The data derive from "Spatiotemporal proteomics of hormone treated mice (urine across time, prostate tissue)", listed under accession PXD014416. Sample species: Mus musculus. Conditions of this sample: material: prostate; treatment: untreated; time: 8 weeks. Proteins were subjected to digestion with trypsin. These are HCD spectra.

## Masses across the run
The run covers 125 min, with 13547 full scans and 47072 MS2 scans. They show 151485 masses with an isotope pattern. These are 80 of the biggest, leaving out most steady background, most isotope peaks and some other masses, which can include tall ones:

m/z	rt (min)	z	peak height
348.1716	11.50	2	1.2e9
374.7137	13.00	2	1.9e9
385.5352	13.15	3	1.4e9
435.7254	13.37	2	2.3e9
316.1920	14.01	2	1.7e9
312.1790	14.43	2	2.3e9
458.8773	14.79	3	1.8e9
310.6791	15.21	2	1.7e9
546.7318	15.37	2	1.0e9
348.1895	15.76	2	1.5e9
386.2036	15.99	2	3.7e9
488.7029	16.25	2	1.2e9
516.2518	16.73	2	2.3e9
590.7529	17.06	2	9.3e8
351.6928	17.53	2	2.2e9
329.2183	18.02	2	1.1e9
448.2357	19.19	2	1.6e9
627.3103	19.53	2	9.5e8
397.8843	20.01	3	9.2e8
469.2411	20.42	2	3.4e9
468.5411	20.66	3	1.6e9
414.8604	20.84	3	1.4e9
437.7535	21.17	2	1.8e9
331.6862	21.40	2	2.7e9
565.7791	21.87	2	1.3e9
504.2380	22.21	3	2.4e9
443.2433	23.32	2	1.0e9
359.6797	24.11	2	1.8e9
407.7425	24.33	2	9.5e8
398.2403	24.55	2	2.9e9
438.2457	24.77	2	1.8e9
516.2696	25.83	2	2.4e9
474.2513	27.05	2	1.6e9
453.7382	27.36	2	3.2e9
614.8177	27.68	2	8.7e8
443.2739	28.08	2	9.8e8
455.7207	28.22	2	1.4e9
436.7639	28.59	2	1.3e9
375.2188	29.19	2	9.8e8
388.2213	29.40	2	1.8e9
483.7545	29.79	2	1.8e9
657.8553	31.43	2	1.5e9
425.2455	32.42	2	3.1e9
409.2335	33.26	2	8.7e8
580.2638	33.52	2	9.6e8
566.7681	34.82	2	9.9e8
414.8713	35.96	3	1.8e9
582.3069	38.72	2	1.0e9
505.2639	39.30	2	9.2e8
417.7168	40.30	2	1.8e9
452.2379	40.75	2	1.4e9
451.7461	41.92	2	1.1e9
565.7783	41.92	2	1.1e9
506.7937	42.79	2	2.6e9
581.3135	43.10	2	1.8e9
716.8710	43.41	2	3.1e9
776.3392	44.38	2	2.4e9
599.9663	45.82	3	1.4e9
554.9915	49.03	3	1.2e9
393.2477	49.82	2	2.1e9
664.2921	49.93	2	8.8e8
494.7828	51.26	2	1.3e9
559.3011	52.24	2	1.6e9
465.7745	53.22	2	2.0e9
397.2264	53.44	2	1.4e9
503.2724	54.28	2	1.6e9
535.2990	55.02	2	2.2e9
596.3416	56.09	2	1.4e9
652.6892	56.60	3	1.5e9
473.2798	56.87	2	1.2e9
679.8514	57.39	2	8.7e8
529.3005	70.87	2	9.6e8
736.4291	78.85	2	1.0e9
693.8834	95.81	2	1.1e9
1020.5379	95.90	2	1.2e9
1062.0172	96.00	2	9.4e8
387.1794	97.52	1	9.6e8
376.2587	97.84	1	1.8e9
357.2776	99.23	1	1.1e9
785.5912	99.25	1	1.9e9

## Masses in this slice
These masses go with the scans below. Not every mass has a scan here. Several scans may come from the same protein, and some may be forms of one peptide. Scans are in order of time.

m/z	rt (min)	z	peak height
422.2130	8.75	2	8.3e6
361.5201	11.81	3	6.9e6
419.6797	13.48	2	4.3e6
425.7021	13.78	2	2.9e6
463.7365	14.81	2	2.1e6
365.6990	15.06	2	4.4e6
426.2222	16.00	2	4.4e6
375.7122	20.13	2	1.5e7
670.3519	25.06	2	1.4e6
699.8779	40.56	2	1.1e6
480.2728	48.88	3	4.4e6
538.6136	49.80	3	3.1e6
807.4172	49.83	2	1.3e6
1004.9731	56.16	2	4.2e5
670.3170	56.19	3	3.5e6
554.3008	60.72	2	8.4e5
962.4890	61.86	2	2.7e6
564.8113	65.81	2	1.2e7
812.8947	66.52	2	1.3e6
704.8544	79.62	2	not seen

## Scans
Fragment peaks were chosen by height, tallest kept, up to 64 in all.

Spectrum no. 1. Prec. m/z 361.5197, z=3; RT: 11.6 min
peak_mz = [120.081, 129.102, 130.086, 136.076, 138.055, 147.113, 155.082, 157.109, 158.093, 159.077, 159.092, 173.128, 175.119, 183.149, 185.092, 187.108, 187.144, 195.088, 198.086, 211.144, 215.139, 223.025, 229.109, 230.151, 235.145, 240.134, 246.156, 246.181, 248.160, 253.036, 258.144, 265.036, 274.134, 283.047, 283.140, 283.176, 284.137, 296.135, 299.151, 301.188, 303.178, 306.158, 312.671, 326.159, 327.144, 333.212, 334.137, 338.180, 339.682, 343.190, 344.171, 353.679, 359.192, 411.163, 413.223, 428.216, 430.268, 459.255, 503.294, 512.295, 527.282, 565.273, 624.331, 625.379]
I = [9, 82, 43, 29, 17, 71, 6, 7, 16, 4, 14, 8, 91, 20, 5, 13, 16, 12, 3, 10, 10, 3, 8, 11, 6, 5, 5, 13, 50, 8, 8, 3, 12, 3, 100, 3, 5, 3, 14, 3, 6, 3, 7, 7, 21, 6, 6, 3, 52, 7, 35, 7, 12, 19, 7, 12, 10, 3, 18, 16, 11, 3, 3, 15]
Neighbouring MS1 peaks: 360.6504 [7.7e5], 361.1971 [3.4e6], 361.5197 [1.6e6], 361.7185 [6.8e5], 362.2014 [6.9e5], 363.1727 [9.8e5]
Marked peaks: y1-H2O (129.102); y1-NH3 (130.086); y1 (147.113); y2-H2O (258.144); b5-H2O^2+ (274.134); b5^2+ (283.140); b6^2+ (339.682); int. LEGQ (428.216); b5 (565.273)
Best match: HLEGQLEEK
Assignment confidence: 0.55
From: Liprin-alpha-2 (Ppfia2, Q8BSS9), if the peptide is right

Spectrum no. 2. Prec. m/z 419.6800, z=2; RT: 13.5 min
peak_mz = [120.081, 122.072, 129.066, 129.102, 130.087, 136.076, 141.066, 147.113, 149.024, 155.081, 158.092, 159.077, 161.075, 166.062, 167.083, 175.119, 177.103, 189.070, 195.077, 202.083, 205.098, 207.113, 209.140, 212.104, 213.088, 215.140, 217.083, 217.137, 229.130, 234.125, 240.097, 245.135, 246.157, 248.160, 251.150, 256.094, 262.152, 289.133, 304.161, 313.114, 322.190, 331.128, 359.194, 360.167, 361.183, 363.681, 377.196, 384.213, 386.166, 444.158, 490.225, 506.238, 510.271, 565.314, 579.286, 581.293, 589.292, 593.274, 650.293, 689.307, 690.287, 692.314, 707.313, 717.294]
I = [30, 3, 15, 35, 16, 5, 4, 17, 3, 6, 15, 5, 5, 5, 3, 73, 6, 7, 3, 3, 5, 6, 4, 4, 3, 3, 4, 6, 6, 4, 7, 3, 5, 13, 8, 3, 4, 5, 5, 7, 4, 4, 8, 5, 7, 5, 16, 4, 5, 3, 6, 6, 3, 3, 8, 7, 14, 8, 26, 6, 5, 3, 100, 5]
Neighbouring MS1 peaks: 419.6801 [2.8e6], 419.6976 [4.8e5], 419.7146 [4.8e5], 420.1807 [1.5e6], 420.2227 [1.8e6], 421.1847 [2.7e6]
Marked peaks: y1-NH3 (158.092); a2 (161.075); y1 (175.119); b2 (189.070); int. GGS (202.083); int. SE (217.083); y2-NH3 (229.130); y2 (246.157); int. GGSE (331.128); y3-NH3 (360.167); y3 (377.196); b5-H2O (444.158); y4 (506.238); y5 (593.274); y6 (650.293); y7-H2O (689.307); y7-NH3 (690.287); y7 (707.313)
Best match: MGGSEMAR
Assignment confidence: 0.99
From: Aminopeptidase B (Rnpep, Q8VCT3)

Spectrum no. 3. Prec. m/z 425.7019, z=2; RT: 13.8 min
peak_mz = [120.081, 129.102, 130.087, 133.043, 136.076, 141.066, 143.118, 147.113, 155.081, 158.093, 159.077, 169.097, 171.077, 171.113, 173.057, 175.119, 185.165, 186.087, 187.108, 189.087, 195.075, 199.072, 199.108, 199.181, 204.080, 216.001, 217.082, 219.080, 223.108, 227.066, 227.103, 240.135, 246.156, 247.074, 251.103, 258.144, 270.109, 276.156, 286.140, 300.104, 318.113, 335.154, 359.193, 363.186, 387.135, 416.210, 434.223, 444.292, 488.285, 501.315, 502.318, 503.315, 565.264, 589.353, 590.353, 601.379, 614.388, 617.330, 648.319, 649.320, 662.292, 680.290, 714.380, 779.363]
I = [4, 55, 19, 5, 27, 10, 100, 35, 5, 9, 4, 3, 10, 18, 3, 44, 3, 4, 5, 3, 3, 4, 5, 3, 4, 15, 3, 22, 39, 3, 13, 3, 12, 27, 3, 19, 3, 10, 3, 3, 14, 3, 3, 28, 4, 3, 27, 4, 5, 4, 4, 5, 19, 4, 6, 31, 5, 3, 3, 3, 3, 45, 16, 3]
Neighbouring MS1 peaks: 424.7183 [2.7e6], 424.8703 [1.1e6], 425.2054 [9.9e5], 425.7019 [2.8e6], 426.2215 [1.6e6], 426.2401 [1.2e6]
Marked peaks: y1-H2O (129.102); y1-NH3 (130.087); int. AS-H2O (141.066); a2 (143.118); y1 (147.113); int. AS (159.077); b2 (171.113); int. SE-CO (189.087); int. SE-H2O (199.072); int. SE (217.082); int. DM-CO (219.080); int. DM (247.074); a3 (258.144); y2 (276.156); b3 (286.140); int. DMA (318.113); y3 (363.186); y4-H2O (416.210); y4 (434.223); y5 (565.264); y6 (680.290); y7 (779.363)
Best match: AVDMASEK
Assignment confidence: 0.99
From: SAP domain-containing ribonucleoprotein (Sarnp, Q9D1J3)

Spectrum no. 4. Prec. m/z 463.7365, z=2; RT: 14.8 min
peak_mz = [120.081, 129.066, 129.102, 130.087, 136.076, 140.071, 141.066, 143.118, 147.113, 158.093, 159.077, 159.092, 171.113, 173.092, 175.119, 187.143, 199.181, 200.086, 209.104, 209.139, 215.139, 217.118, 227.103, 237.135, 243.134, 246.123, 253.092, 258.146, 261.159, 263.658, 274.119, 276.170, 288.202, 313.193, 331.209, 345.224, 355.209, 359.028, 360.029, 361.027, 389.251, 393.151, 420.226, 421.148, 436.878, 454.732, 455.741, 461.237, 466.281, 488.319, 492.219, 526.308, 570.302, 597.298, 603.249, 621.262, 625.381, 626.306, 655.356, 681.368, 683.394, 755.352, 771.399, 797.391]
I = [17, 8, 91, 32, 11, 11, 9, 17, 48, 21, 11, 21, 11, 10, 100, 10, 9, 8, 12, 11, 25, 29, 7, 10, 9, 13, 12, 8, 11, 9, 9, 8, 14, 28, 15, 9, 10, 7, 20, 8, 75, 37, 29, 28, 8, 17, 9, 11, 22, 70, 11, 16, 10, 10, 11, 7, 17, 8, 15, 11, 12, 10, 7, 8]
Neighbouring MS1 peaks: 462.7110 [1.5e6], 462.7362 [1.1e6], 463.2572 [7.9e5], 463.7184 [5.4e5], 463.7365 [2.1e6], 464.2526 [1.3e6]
Marked peaks: y1-NH3 (158.093); a2 (159.077); y1 (175.119); y2 (288.202); y5^2+ (313.193); y3 (389.251); b4-H2O (421.148); parent-H2O^2+ (454.732); y4 (488.319); b6-H2O (621.262); y5 (625.381)
Best match: EGDHVTIR
Assignment confidence: 0.99
From: Cell surface glycoprotein MUC18 (Mcam, Q8R2Y2)

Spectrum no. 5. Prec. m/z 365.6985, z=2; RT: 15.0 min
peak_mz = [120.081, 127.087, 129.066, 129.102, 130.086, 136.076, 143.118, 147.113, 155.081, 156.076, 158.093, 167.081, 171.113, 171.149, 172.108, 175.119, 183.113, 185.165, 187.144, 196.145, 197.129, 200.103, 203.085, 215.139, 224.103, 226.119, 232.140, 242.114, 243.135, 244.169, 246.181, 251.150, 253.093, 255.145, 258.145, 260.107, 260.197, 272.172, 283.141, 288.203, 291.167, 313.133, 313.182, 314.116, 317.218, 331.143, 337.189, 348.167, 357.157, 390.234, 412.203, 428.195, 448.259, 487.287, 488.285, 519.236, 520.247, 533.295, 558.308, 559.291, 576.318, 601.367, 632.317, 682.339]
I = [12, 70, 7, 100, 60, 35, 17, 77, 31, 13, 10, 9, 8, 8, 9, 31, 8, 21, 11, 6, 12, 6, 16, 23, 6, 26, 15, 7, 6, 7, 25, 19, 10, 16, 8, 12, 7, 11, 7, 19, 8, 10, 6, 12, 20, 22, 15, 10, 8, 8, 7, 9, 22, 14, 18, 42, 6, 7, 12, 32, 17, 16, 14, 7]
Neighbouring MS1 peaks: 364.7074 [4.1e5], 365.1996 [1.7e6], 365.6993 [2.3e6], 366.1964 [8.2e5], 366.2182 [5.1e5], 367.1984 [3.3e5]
Marked peaks: a2 (127.087); y1-H2O (129.102); y1-NH3 (130.086); y1 (147.113); b2 (155.081); y2 (246.181); a3 (255.145); b3 (283.141); y3 (317.218); int. QMA (331.143); y6^2+ (337.189); int. PQM (357.157); int. PQMA (428.195); y4 (448.259); y5-NH3 (559.291); y5 (576.318)
Best match: GPQMAVK
Assignment confidence: 0.99
From: AHNAK nucleoprotein (Ahnak, E9Q616)

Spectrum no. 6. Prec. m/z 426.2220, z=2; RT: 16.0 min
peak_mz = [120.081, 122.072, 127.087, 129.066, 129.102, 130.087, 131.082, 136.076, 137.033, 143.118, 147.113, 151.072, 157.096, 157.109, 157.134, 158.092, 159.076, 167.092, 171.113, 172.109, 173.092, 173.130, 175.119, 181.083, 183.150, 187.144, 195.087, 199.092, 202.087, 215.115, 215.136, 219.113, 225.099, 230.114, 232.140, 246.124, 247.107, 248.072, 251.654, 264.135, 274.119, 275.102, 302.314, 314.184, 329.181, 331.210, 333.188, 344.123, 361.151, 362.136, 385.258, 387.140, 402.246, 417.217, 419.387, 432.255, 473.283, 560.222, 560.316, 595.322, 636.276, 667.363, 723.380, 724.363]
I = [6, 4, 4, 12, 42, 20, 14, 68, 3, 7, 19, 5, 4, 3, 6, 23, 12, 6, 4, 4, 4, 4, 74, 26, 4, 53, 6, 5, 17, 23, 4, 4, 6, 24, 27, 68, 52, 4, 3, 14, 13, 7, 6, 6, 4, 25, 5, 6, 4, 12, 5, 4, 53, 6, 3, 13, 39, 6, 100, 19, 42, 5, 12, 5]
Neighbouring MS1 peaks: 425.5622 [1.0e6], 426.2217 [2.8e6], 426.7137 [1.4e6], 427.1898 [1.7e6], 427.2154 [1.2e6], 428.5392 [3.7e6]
Marked peaks: int. VG-CO (129.102); int. SA-CO (131.082); Imm-Y (136.076); int. AV-CO (143.118); int. VG (157.096); y1-H2O (157.109); y1-NH3 (158.092); int. SA (159.076); int. AV (171.113); y1 (175.119); y2-NH3 (215.115); int. SAA (230.114); y2 (232.140); a2 (264.135); b2-H2O (274.119); b2-NH3 (275.102); y3-NH3 (314.184); int. SAAV (329.181); y3 (331.210); b3-H2O (361.151); b3-NH3 (362.136); y4 (402.246); parent-H2O^2+ (417.217); y5 (473.283); y6 (560.316); y7 (723.380)
Best match: QYSAAVGR
Assignment confidence: 0.99
From: Inter alpha-trypsin inhibitor, heavy chain 4 (Itih4, A6X935)
Further peaks fit a co-eluting peptide: GAEYVSAR [z=2] - b2 (129.066); y3 (333.188); y4 (432.255); y5 (595.322); y6 (724.363)

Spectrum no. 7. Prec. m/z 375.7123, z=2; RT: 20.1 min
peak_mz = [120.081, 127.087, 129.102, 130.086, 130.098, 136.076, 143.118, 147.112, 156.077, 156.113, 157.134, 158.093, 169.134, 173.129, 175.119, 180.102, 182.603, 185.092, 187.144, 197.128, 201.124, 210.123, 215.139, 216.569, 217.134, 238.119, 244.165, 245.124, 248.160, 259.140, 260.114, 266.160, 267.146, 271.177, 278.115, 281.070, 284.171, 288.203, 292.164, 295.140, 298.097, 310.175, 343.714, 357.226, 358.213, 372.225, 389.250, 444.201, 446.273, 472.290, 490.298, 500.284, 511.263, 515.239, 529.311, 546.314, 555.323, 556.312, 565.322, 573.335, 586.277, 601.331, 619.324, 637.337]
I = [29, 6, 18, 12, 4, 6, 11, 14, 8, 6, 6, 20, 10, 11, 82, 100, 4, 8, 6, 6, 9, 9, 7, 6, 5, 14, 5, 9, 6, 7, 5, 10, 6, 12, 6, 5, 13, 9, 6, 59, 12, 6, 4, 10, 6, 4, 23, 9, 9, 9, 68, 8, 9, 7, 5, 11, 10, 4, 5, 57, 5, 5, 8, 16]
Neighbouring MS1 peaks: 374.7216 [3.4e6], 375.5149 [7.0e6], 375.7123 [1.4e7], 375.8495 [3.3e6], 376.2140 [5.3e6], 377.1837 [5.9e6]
Marked peaks: nothing assigned
Best match: no reliable match

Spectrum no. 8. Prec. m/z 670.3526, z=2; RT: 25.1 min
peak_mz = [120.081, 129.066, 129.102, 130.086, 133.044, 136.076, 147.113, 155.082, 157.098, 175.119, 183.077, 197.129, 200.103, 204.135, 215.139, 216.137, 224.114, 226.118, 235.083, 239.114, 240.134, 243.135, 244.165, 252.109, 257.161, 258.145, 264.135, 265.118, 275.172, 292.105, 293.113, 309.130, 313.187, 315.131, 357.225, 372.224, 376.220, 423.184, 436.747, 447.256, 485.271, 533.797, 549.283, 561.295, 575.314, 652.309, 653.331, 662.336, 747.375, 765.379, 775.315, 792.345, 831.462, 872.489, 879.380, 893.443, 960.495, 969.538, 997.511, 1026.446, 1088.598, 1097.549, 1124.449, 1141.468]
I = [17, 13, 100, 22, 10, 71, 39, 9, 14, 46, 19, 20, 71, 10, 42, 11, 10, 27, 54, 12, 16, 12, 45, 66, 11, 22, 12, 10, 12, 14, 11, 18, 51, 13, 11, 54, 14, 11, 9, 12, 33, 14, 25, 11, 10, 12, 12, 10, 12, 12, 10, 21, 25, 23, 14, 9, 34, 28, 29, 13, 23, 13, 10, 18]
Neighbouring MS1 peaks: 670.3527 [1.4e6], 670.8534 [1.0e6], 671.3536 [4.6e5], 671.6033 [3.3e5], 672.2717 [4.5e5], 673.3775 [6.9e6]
Marked peaks: y1-H2O (129.102); y1-NH3 (130.086); y1 (147.113); a2 (224.114); b2-NH3 (235.083); b2 (252.109); y2-H2O (257.161); y2-NH3 (258.145); y2 (275.172); b3-NH3 (292.105); b3 (309.130); int. LQA (313.187); y3 (376.220); y4 (447.256); y5 (575.314); b6 (652.309); b7-H2O (747.375); b7 (765.379); b8 (893.443); y10 (1088.598)
Best match: NHGLETLQATQK
Assignment confidence: 0.99
From: Serum amyloid A-4 protein (Saa4, P31532)

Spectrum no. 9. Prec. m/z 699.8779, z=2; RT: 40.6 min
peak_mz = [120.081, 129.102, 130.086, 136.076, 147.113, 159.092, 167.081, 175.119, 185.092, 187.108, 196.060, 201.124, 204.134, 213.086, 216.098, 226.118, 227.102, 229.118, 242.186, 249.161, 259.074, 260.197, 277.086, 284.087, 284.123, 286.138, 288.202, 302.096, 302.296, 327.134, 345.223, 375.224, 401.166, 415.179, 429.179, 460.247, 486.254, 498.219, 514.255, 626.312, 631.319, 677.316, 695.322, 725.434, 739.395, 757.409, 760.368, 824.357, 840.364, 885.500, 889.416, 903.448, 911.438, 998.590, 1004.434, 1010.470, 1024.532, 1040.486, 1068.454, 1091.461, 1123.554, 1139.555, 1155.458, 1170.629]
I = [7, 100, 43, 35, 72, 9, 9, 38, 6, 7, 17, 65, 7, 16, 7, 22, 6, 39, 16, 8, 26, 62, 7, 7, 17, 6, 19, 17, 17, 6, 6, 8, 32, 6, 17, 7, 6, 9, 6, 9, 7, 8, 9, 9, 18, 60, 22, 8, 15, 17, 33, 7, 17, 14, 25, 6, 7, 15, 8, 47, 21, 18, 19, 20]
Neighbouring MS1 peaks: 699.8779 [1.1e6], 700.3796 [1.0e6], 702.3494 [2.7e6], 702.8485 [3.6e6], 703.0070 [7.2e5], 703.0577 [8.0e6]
Marked peaks: nothing assigned
Best match: unidentified

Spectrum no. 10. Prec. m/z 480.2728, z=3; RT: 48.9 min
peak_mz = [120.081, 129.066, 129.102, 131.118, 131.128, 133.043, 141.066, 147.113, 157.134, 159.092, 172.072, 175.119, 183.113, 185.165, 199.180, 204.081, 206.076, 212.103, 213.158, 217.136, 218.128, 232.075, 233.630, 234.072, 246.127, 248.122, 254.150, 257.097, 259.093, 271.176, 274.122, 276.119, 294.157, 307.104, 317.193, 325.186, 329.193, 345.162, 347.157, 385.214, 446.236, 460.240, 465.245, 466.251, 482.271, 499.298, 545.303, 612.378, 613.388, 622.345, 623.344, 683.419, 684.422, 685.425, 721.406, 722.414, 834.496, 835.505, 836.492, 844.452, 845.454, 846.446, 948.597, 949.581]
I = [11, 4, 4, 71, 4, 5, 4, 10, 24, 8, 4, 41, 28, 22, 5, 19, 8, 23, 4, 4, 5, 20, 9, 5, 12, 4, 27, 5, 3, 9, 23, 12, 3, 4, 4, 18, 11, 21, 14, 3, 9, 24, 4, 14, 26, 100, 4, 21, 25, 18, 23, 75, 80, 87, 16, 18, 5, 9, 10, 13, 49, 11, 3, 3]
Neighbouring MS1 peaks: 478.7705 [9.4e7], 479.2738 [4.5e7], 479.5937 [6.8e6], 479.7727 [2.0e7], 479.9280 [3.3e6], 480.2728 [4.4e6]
Marked peaks: nothing assigned
Best match: unknown

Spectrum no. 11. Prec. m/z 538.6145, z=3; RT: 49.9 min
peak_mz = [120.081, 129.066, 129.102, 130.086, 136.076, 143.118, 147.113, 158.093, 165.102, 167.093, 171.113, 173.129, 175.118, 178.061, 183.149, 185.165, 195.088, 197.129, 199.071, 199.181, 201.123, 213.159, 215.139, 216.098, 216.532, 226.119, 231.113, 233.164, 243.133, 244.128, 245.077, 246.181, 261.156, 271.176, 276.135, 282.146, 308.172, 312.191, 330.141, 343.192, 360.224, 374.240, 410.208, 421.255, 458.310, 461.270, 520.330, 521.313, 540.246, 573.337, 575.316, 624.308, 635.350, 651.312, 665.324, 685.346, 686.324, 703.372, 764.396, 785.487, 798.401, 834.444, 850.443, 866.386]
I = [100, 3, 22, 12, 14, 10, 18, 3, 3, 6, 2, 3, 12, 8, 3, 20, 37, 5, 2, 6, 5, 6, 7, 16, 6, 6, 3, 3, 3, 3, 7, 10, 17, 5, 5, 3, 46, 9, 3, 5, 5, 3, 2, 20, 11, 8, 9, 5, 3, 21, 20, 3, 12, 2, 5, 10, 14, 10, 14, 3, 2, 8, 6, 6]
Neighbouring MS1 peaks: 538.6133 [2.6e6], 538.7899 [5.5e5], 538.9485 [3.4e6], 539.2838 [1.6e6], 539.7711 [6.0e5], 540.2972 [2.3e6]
Marked peaks: Imm-F (120.081); y1-H2O (129.102); y1-NH3 (130.086); y1 (147.113); a2 (167.093); int. LV-CO (185.165); b2 (195.088); int. LV (213.159); int. NT (216.098); int. DE (245.077); y2 (246.181); int. FQ (276.135); b3 (308.172); int. NTN (330.141); y3 (360.224); b4 (421.255); y4 (461.270); b5 (520.330); y5 (575.316); b6 (635.350); y6 (703.372); b7 (764.396); y7 (850.443)
Best match: GHILVDEFQNTNVK
Assignment confidence: 0.99
From: Glutathione reductase, mitochondrial (Gsr, P47791)

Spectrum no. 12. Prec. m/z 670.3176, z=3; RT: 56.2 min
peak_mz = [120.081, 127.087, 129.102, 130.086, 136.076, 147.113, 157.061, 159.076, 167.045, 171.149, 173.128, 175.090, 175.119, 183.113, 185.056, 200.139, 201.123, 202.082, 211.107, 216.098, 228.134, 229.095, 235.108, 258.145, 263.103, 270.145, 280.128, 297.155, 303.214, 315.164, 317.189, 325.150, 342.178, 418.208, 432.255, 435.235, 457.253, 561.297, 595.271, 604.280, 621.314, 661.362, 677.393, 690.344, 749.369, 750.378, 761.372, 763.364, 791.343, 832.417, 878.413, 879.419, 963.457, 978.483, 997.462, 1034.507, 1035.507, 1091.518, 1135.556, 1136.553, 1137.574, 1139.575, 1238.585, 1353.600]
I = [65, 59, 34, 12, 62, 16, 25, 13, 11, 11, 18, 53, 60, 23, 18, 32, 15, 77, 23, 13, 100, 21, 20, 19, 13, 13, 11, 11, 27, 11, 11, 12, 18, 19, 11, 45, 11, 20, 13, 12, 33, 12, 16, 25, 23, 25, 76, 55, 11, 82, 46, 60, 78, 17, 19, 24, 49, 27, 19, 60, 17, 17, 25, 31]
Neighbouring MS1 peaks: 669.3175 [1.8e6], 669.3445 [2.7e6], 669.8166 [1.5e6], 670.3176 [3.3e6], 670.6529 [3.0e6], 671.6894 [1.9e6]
Marked peaks: Imm-F (120.081); y1 (175.119); b2-NH3 (185.056); b2 (202.082); b3-H2O (297.155); y2 (303.214); b3 (315.164); int. NLN (342.178); y3 (432.255); y4 (561.297); y5 (690.344); y6 (761.372); y7 (832.417); y8 (963.457); y9 (1091.518); y10 (1238.585); y11 (1353.600)
Best match: SNLNNIDFQMAAEEEKR
Assignment confidence: 0.99
From: Adenylosuccinate lyase (Adsl, P54822)

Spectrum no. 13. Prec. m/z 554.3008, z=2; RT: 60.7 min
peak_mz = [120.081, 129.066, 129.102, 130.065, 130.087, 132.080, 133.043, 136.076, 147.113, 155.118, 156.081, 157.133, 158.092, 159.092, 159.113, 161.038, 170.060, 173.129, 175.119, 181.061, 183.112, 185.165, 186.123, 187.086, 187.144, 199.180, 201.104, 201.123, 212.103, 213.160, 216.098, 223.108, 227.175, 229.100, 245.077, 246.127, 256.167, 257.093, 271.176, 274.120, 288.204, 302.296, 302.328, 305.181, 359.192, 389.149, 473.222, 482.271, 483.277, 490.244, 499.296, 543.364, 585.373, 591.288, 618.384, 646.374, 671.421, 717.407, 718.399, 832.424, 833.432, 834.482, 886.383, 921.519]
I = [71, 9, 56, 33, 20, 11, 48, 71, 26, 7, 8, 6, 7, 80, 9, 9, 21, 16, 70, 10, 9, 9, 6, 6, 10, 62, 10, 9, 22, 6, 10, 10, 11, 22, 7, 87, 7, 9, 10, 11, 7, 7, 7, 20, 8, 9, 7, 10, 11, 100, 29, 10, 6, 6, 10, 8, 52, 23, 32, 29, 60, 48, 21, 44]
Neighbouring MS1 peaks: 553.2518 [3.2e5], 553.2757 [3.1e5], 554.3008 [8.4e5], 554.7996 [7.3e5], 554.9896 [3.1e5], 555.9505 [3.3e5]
Marked peaks: Imm-Y (136.076); y1-NH3 (158.092); Imm-W (159.092); y1 (175.119); a2 (246.127); int. GVV (256.167); y2-NH3 (271.176); b2 (274.120); y2 (288.204); y5 (543.364); y7 (671.421); y8 (834.482); y9 (921.519)
Best match: WSYGAGVVLR
Assignment confidence: 0.99
From: Sorting and assembly machinery component 50 homolog (Samm50, Q8BGH2)

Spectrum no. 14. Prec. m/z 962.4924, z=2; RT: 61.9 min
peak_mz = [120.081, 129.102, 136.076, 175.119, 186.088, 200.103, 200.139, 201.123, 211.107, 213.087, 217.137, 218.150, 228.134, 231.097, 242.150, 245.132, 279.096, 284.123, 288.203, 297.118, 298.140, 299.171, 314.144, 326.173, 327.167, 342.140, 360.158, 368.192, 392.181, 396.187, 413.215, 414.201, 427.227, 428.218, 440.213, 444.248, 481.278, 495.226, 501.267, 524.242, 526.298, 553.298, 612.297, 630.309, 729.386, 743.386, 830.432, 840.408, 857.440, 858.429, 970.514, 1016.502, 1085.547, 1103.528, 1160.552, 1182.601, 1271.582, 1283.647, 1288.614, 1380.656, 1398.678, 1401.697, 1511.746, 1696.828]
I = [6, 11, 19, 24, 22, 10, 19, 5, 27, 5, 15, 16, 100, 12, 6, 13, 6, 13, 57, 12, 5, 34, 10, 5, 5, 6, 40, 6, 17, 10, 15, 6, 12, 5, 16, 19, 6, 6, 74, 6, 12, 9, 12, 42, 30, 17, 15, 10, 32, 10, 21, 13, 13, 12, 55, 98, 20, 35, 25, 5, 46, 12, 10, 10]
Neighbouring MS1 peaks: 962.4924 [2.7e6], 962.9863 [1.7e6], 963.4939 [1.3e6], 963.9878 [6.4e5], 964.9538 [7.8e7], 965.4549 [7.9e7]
Marked peaks: y1-H2O (129.102); int. AN (186.088); int. QA (200.103); a2 (200.139); y2-NH3 (201.123); b2-NH3 (211.107); int. PD (213.087); y2 (218.150); b2 (228.134); int. EGP (284.123); int. PEA (298.140); b3 (299.171); int. QAN (314.144); int. PDI (326.173); b4-NH3 (396.187); b4 (413.215); int. ANLD (414.201); int. QANL (427.227); int. PDIN (440.213); y4 (444.248); y5 (501.267); b5 (526.298); int. PDINI (553.298); y6-H2O (612.297); y6 (630.309); y7 (743.386); y8-NH3 (840.408); y8 (857.440); y9 (970.514); y10 (1085.547); y11 (1182.601); y12 (1283.647); y13-H2O (1380.656); y13 (1398.678); y14 (1511.746); y16 (1696.828)
Best match: VQANLDTPDINIEGPEAK
Assignment confidence: 0.90
From: AHNAK nucleoprotein (Ahnak, E9Q616)
Further peaks fit a co-eluting peptide: MLDYLQGSGETPQTDIR [z=2] - y1 (175.119); b2 (245.132); y2 (288.203); b3 (360.158); y6 (729.386); y7 (830.432); y9 (1016.502); y10 (1103.528); y11 (1160.552); y12 (1288.614); y13 (1401.697)

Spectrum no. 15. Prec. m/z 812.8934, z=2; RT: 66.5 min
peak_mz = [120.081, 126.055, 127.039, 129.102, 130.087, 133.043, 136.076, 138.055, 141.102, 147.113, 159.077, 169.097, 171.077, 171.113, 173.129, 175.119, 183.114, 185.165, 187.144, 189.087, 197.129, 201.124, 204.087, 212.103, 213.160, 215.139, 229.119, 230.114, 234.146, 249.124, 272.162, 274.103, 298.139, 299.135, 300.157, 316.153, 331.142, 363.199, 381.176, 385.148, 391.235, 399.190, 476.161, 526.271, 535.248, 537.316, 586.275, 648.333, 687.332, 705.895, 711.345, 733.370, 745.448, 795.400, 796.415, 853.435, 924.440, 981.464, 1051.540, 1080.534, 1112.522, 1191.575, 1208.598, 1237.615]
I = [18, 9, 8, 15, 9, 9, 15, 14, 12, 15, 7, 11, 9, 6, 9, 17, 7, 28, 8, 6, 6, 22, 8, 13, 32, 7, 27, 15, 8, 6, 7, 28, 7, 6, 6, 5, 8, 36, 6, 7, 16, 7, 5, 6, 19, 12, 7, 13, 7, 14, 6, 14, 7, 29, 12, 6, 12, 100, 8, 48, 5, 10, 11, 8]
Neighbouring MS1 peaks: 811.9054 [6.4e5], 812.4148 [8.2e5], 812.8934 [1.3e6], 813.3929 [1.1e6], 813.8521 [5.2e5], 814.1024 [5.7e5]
Marked peaks: Imm-F (120.081); int. ST-H2O (171.077); int. LG (171.113); y1 (175.119); int. ST (189.087); a2 (201.124); int. TQ-H2O (212.103); b2 (229.119); int. TQ (230.114); b3-H2O (298.139); b3 (316.153); y3 (363.199); b4-H2O (399.190); y5 (535.248); y6 (648.333); y7 (795.400); y8 (924.440); y9 (981.464); y10 (1080.534); y11-NH3 (1191.575); y11 (1208.598)
Best match: LDSTQVGEFLGDSTR
Assignment confidence: 0.99
From: Brefeldin A-inhibited guanine nucleotide-exchange protein 2 (Arfgef2, A2A5R2)

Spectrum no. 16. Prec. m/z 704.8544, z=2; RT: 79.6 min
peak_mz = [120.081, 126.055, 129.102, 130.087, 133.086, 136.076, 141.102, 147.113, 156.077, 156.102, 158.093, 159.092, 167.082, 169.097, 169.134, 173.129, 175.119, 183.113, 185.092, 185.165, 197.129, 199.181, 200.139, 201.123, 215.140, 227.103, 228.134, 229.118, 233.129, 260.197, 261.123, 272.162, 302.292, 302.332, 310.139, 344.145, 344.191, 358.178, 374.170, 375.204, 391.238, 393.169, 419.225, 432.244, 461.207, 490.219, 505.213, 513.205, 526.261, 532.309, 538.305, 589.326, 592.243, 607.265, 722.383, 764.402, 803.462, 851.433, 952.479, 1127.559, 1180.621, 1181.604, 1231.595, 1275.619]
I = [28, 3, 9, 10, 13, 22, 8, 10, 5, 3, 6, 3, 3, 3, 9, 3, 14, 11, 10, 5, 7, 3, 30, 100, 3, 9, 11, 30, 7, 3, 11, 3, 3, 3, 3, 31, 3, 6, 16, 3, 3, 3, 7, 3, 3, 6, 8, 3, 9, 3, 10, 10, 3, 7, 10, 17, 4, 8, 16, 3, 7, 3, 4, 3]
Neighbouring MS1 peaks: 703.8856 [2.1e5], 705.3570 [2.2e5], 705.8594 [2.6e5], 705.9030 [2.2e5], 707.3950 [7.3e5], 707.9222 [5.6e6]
Marked peaks: Imm-F (120.081); y1-H2O (129.102); y1-NH3 (130.087); y1 (147.113); int. SP-H2O (167.082); int. SP (185.092); int. IT-H2O (197.129); a2 (201.123); int. IT (215.140); int. PE (227.103); b2 (229.118); y2 (260.197); b3 (344.145); int. PEF (374.170); y3 (391.238); int. PEFM (505.213); y4 (538.305); y6 (764.402); y7 (851.433); y8 (952.479)
Best match: DIDITSPEFMIK
Assignment confidence: 0.99
From: AHNAK nucleoprotein (Ahnak, E9Q616)
Further peaks fit a co-eluting peptide: NLFTQTLGLGSQK [z=2] - b2 (228.134); b3 (375.204); y4 (419.225); y5 (532.309); y6 (589.326); y8 (803.462)

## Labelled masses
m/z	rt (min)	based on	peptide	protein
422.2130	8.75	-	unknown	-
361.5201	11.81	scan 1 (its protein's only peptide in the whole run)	HLEGQLEEK (uncertain)	Ppfia2, if the peptide is right (rests on one peptide)
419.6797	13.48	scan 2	MGGSEMAR	Rnpep
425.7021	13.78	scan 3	AVDMASEK	Sarnp
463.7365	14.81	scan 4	EGDHVTIR	Mcam
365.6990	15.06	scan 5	GPQMAVK	Ahnak
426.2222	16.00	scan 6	QYSAAVGR	Itih4
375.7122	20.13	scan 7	unknown	-
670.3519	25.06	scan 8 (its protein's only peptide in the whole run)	NHGLETLQATQK	Saa4 (rests on one peptide)
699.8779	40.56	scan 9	unknown	-
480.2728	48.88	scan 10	unknown	-
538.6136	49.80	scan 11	GHILVDEFQNTNVK	Gsr
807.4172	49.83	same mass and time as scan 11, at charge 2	GHILVDEFQNTNVK	Gsr
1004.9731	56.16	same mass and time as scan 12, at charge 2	SNLNNIDFQMAAEEEKR	Adsl
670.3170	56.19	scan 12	SNLNNIDFQMAAEEEKR	Adsl
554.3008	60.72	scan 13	WSYGAGVVLR	Samm50
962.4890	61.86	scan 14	VQANLDTPDINIEGPEAK	Ahnak
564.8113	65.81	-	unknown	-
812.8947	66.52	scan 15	LDSTQVGEFLGDSTR	Arfgef2
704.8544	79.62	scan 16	DIDITSPEFMIK	Ahnak

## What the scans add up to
- Scans 5, 14 and 16: 3 peptides of AHNAK nucleoprotein (Ahnak, E9Q616). These scans cover residues 173-184, 537-543 and 4944-4961 of its 5656 residues.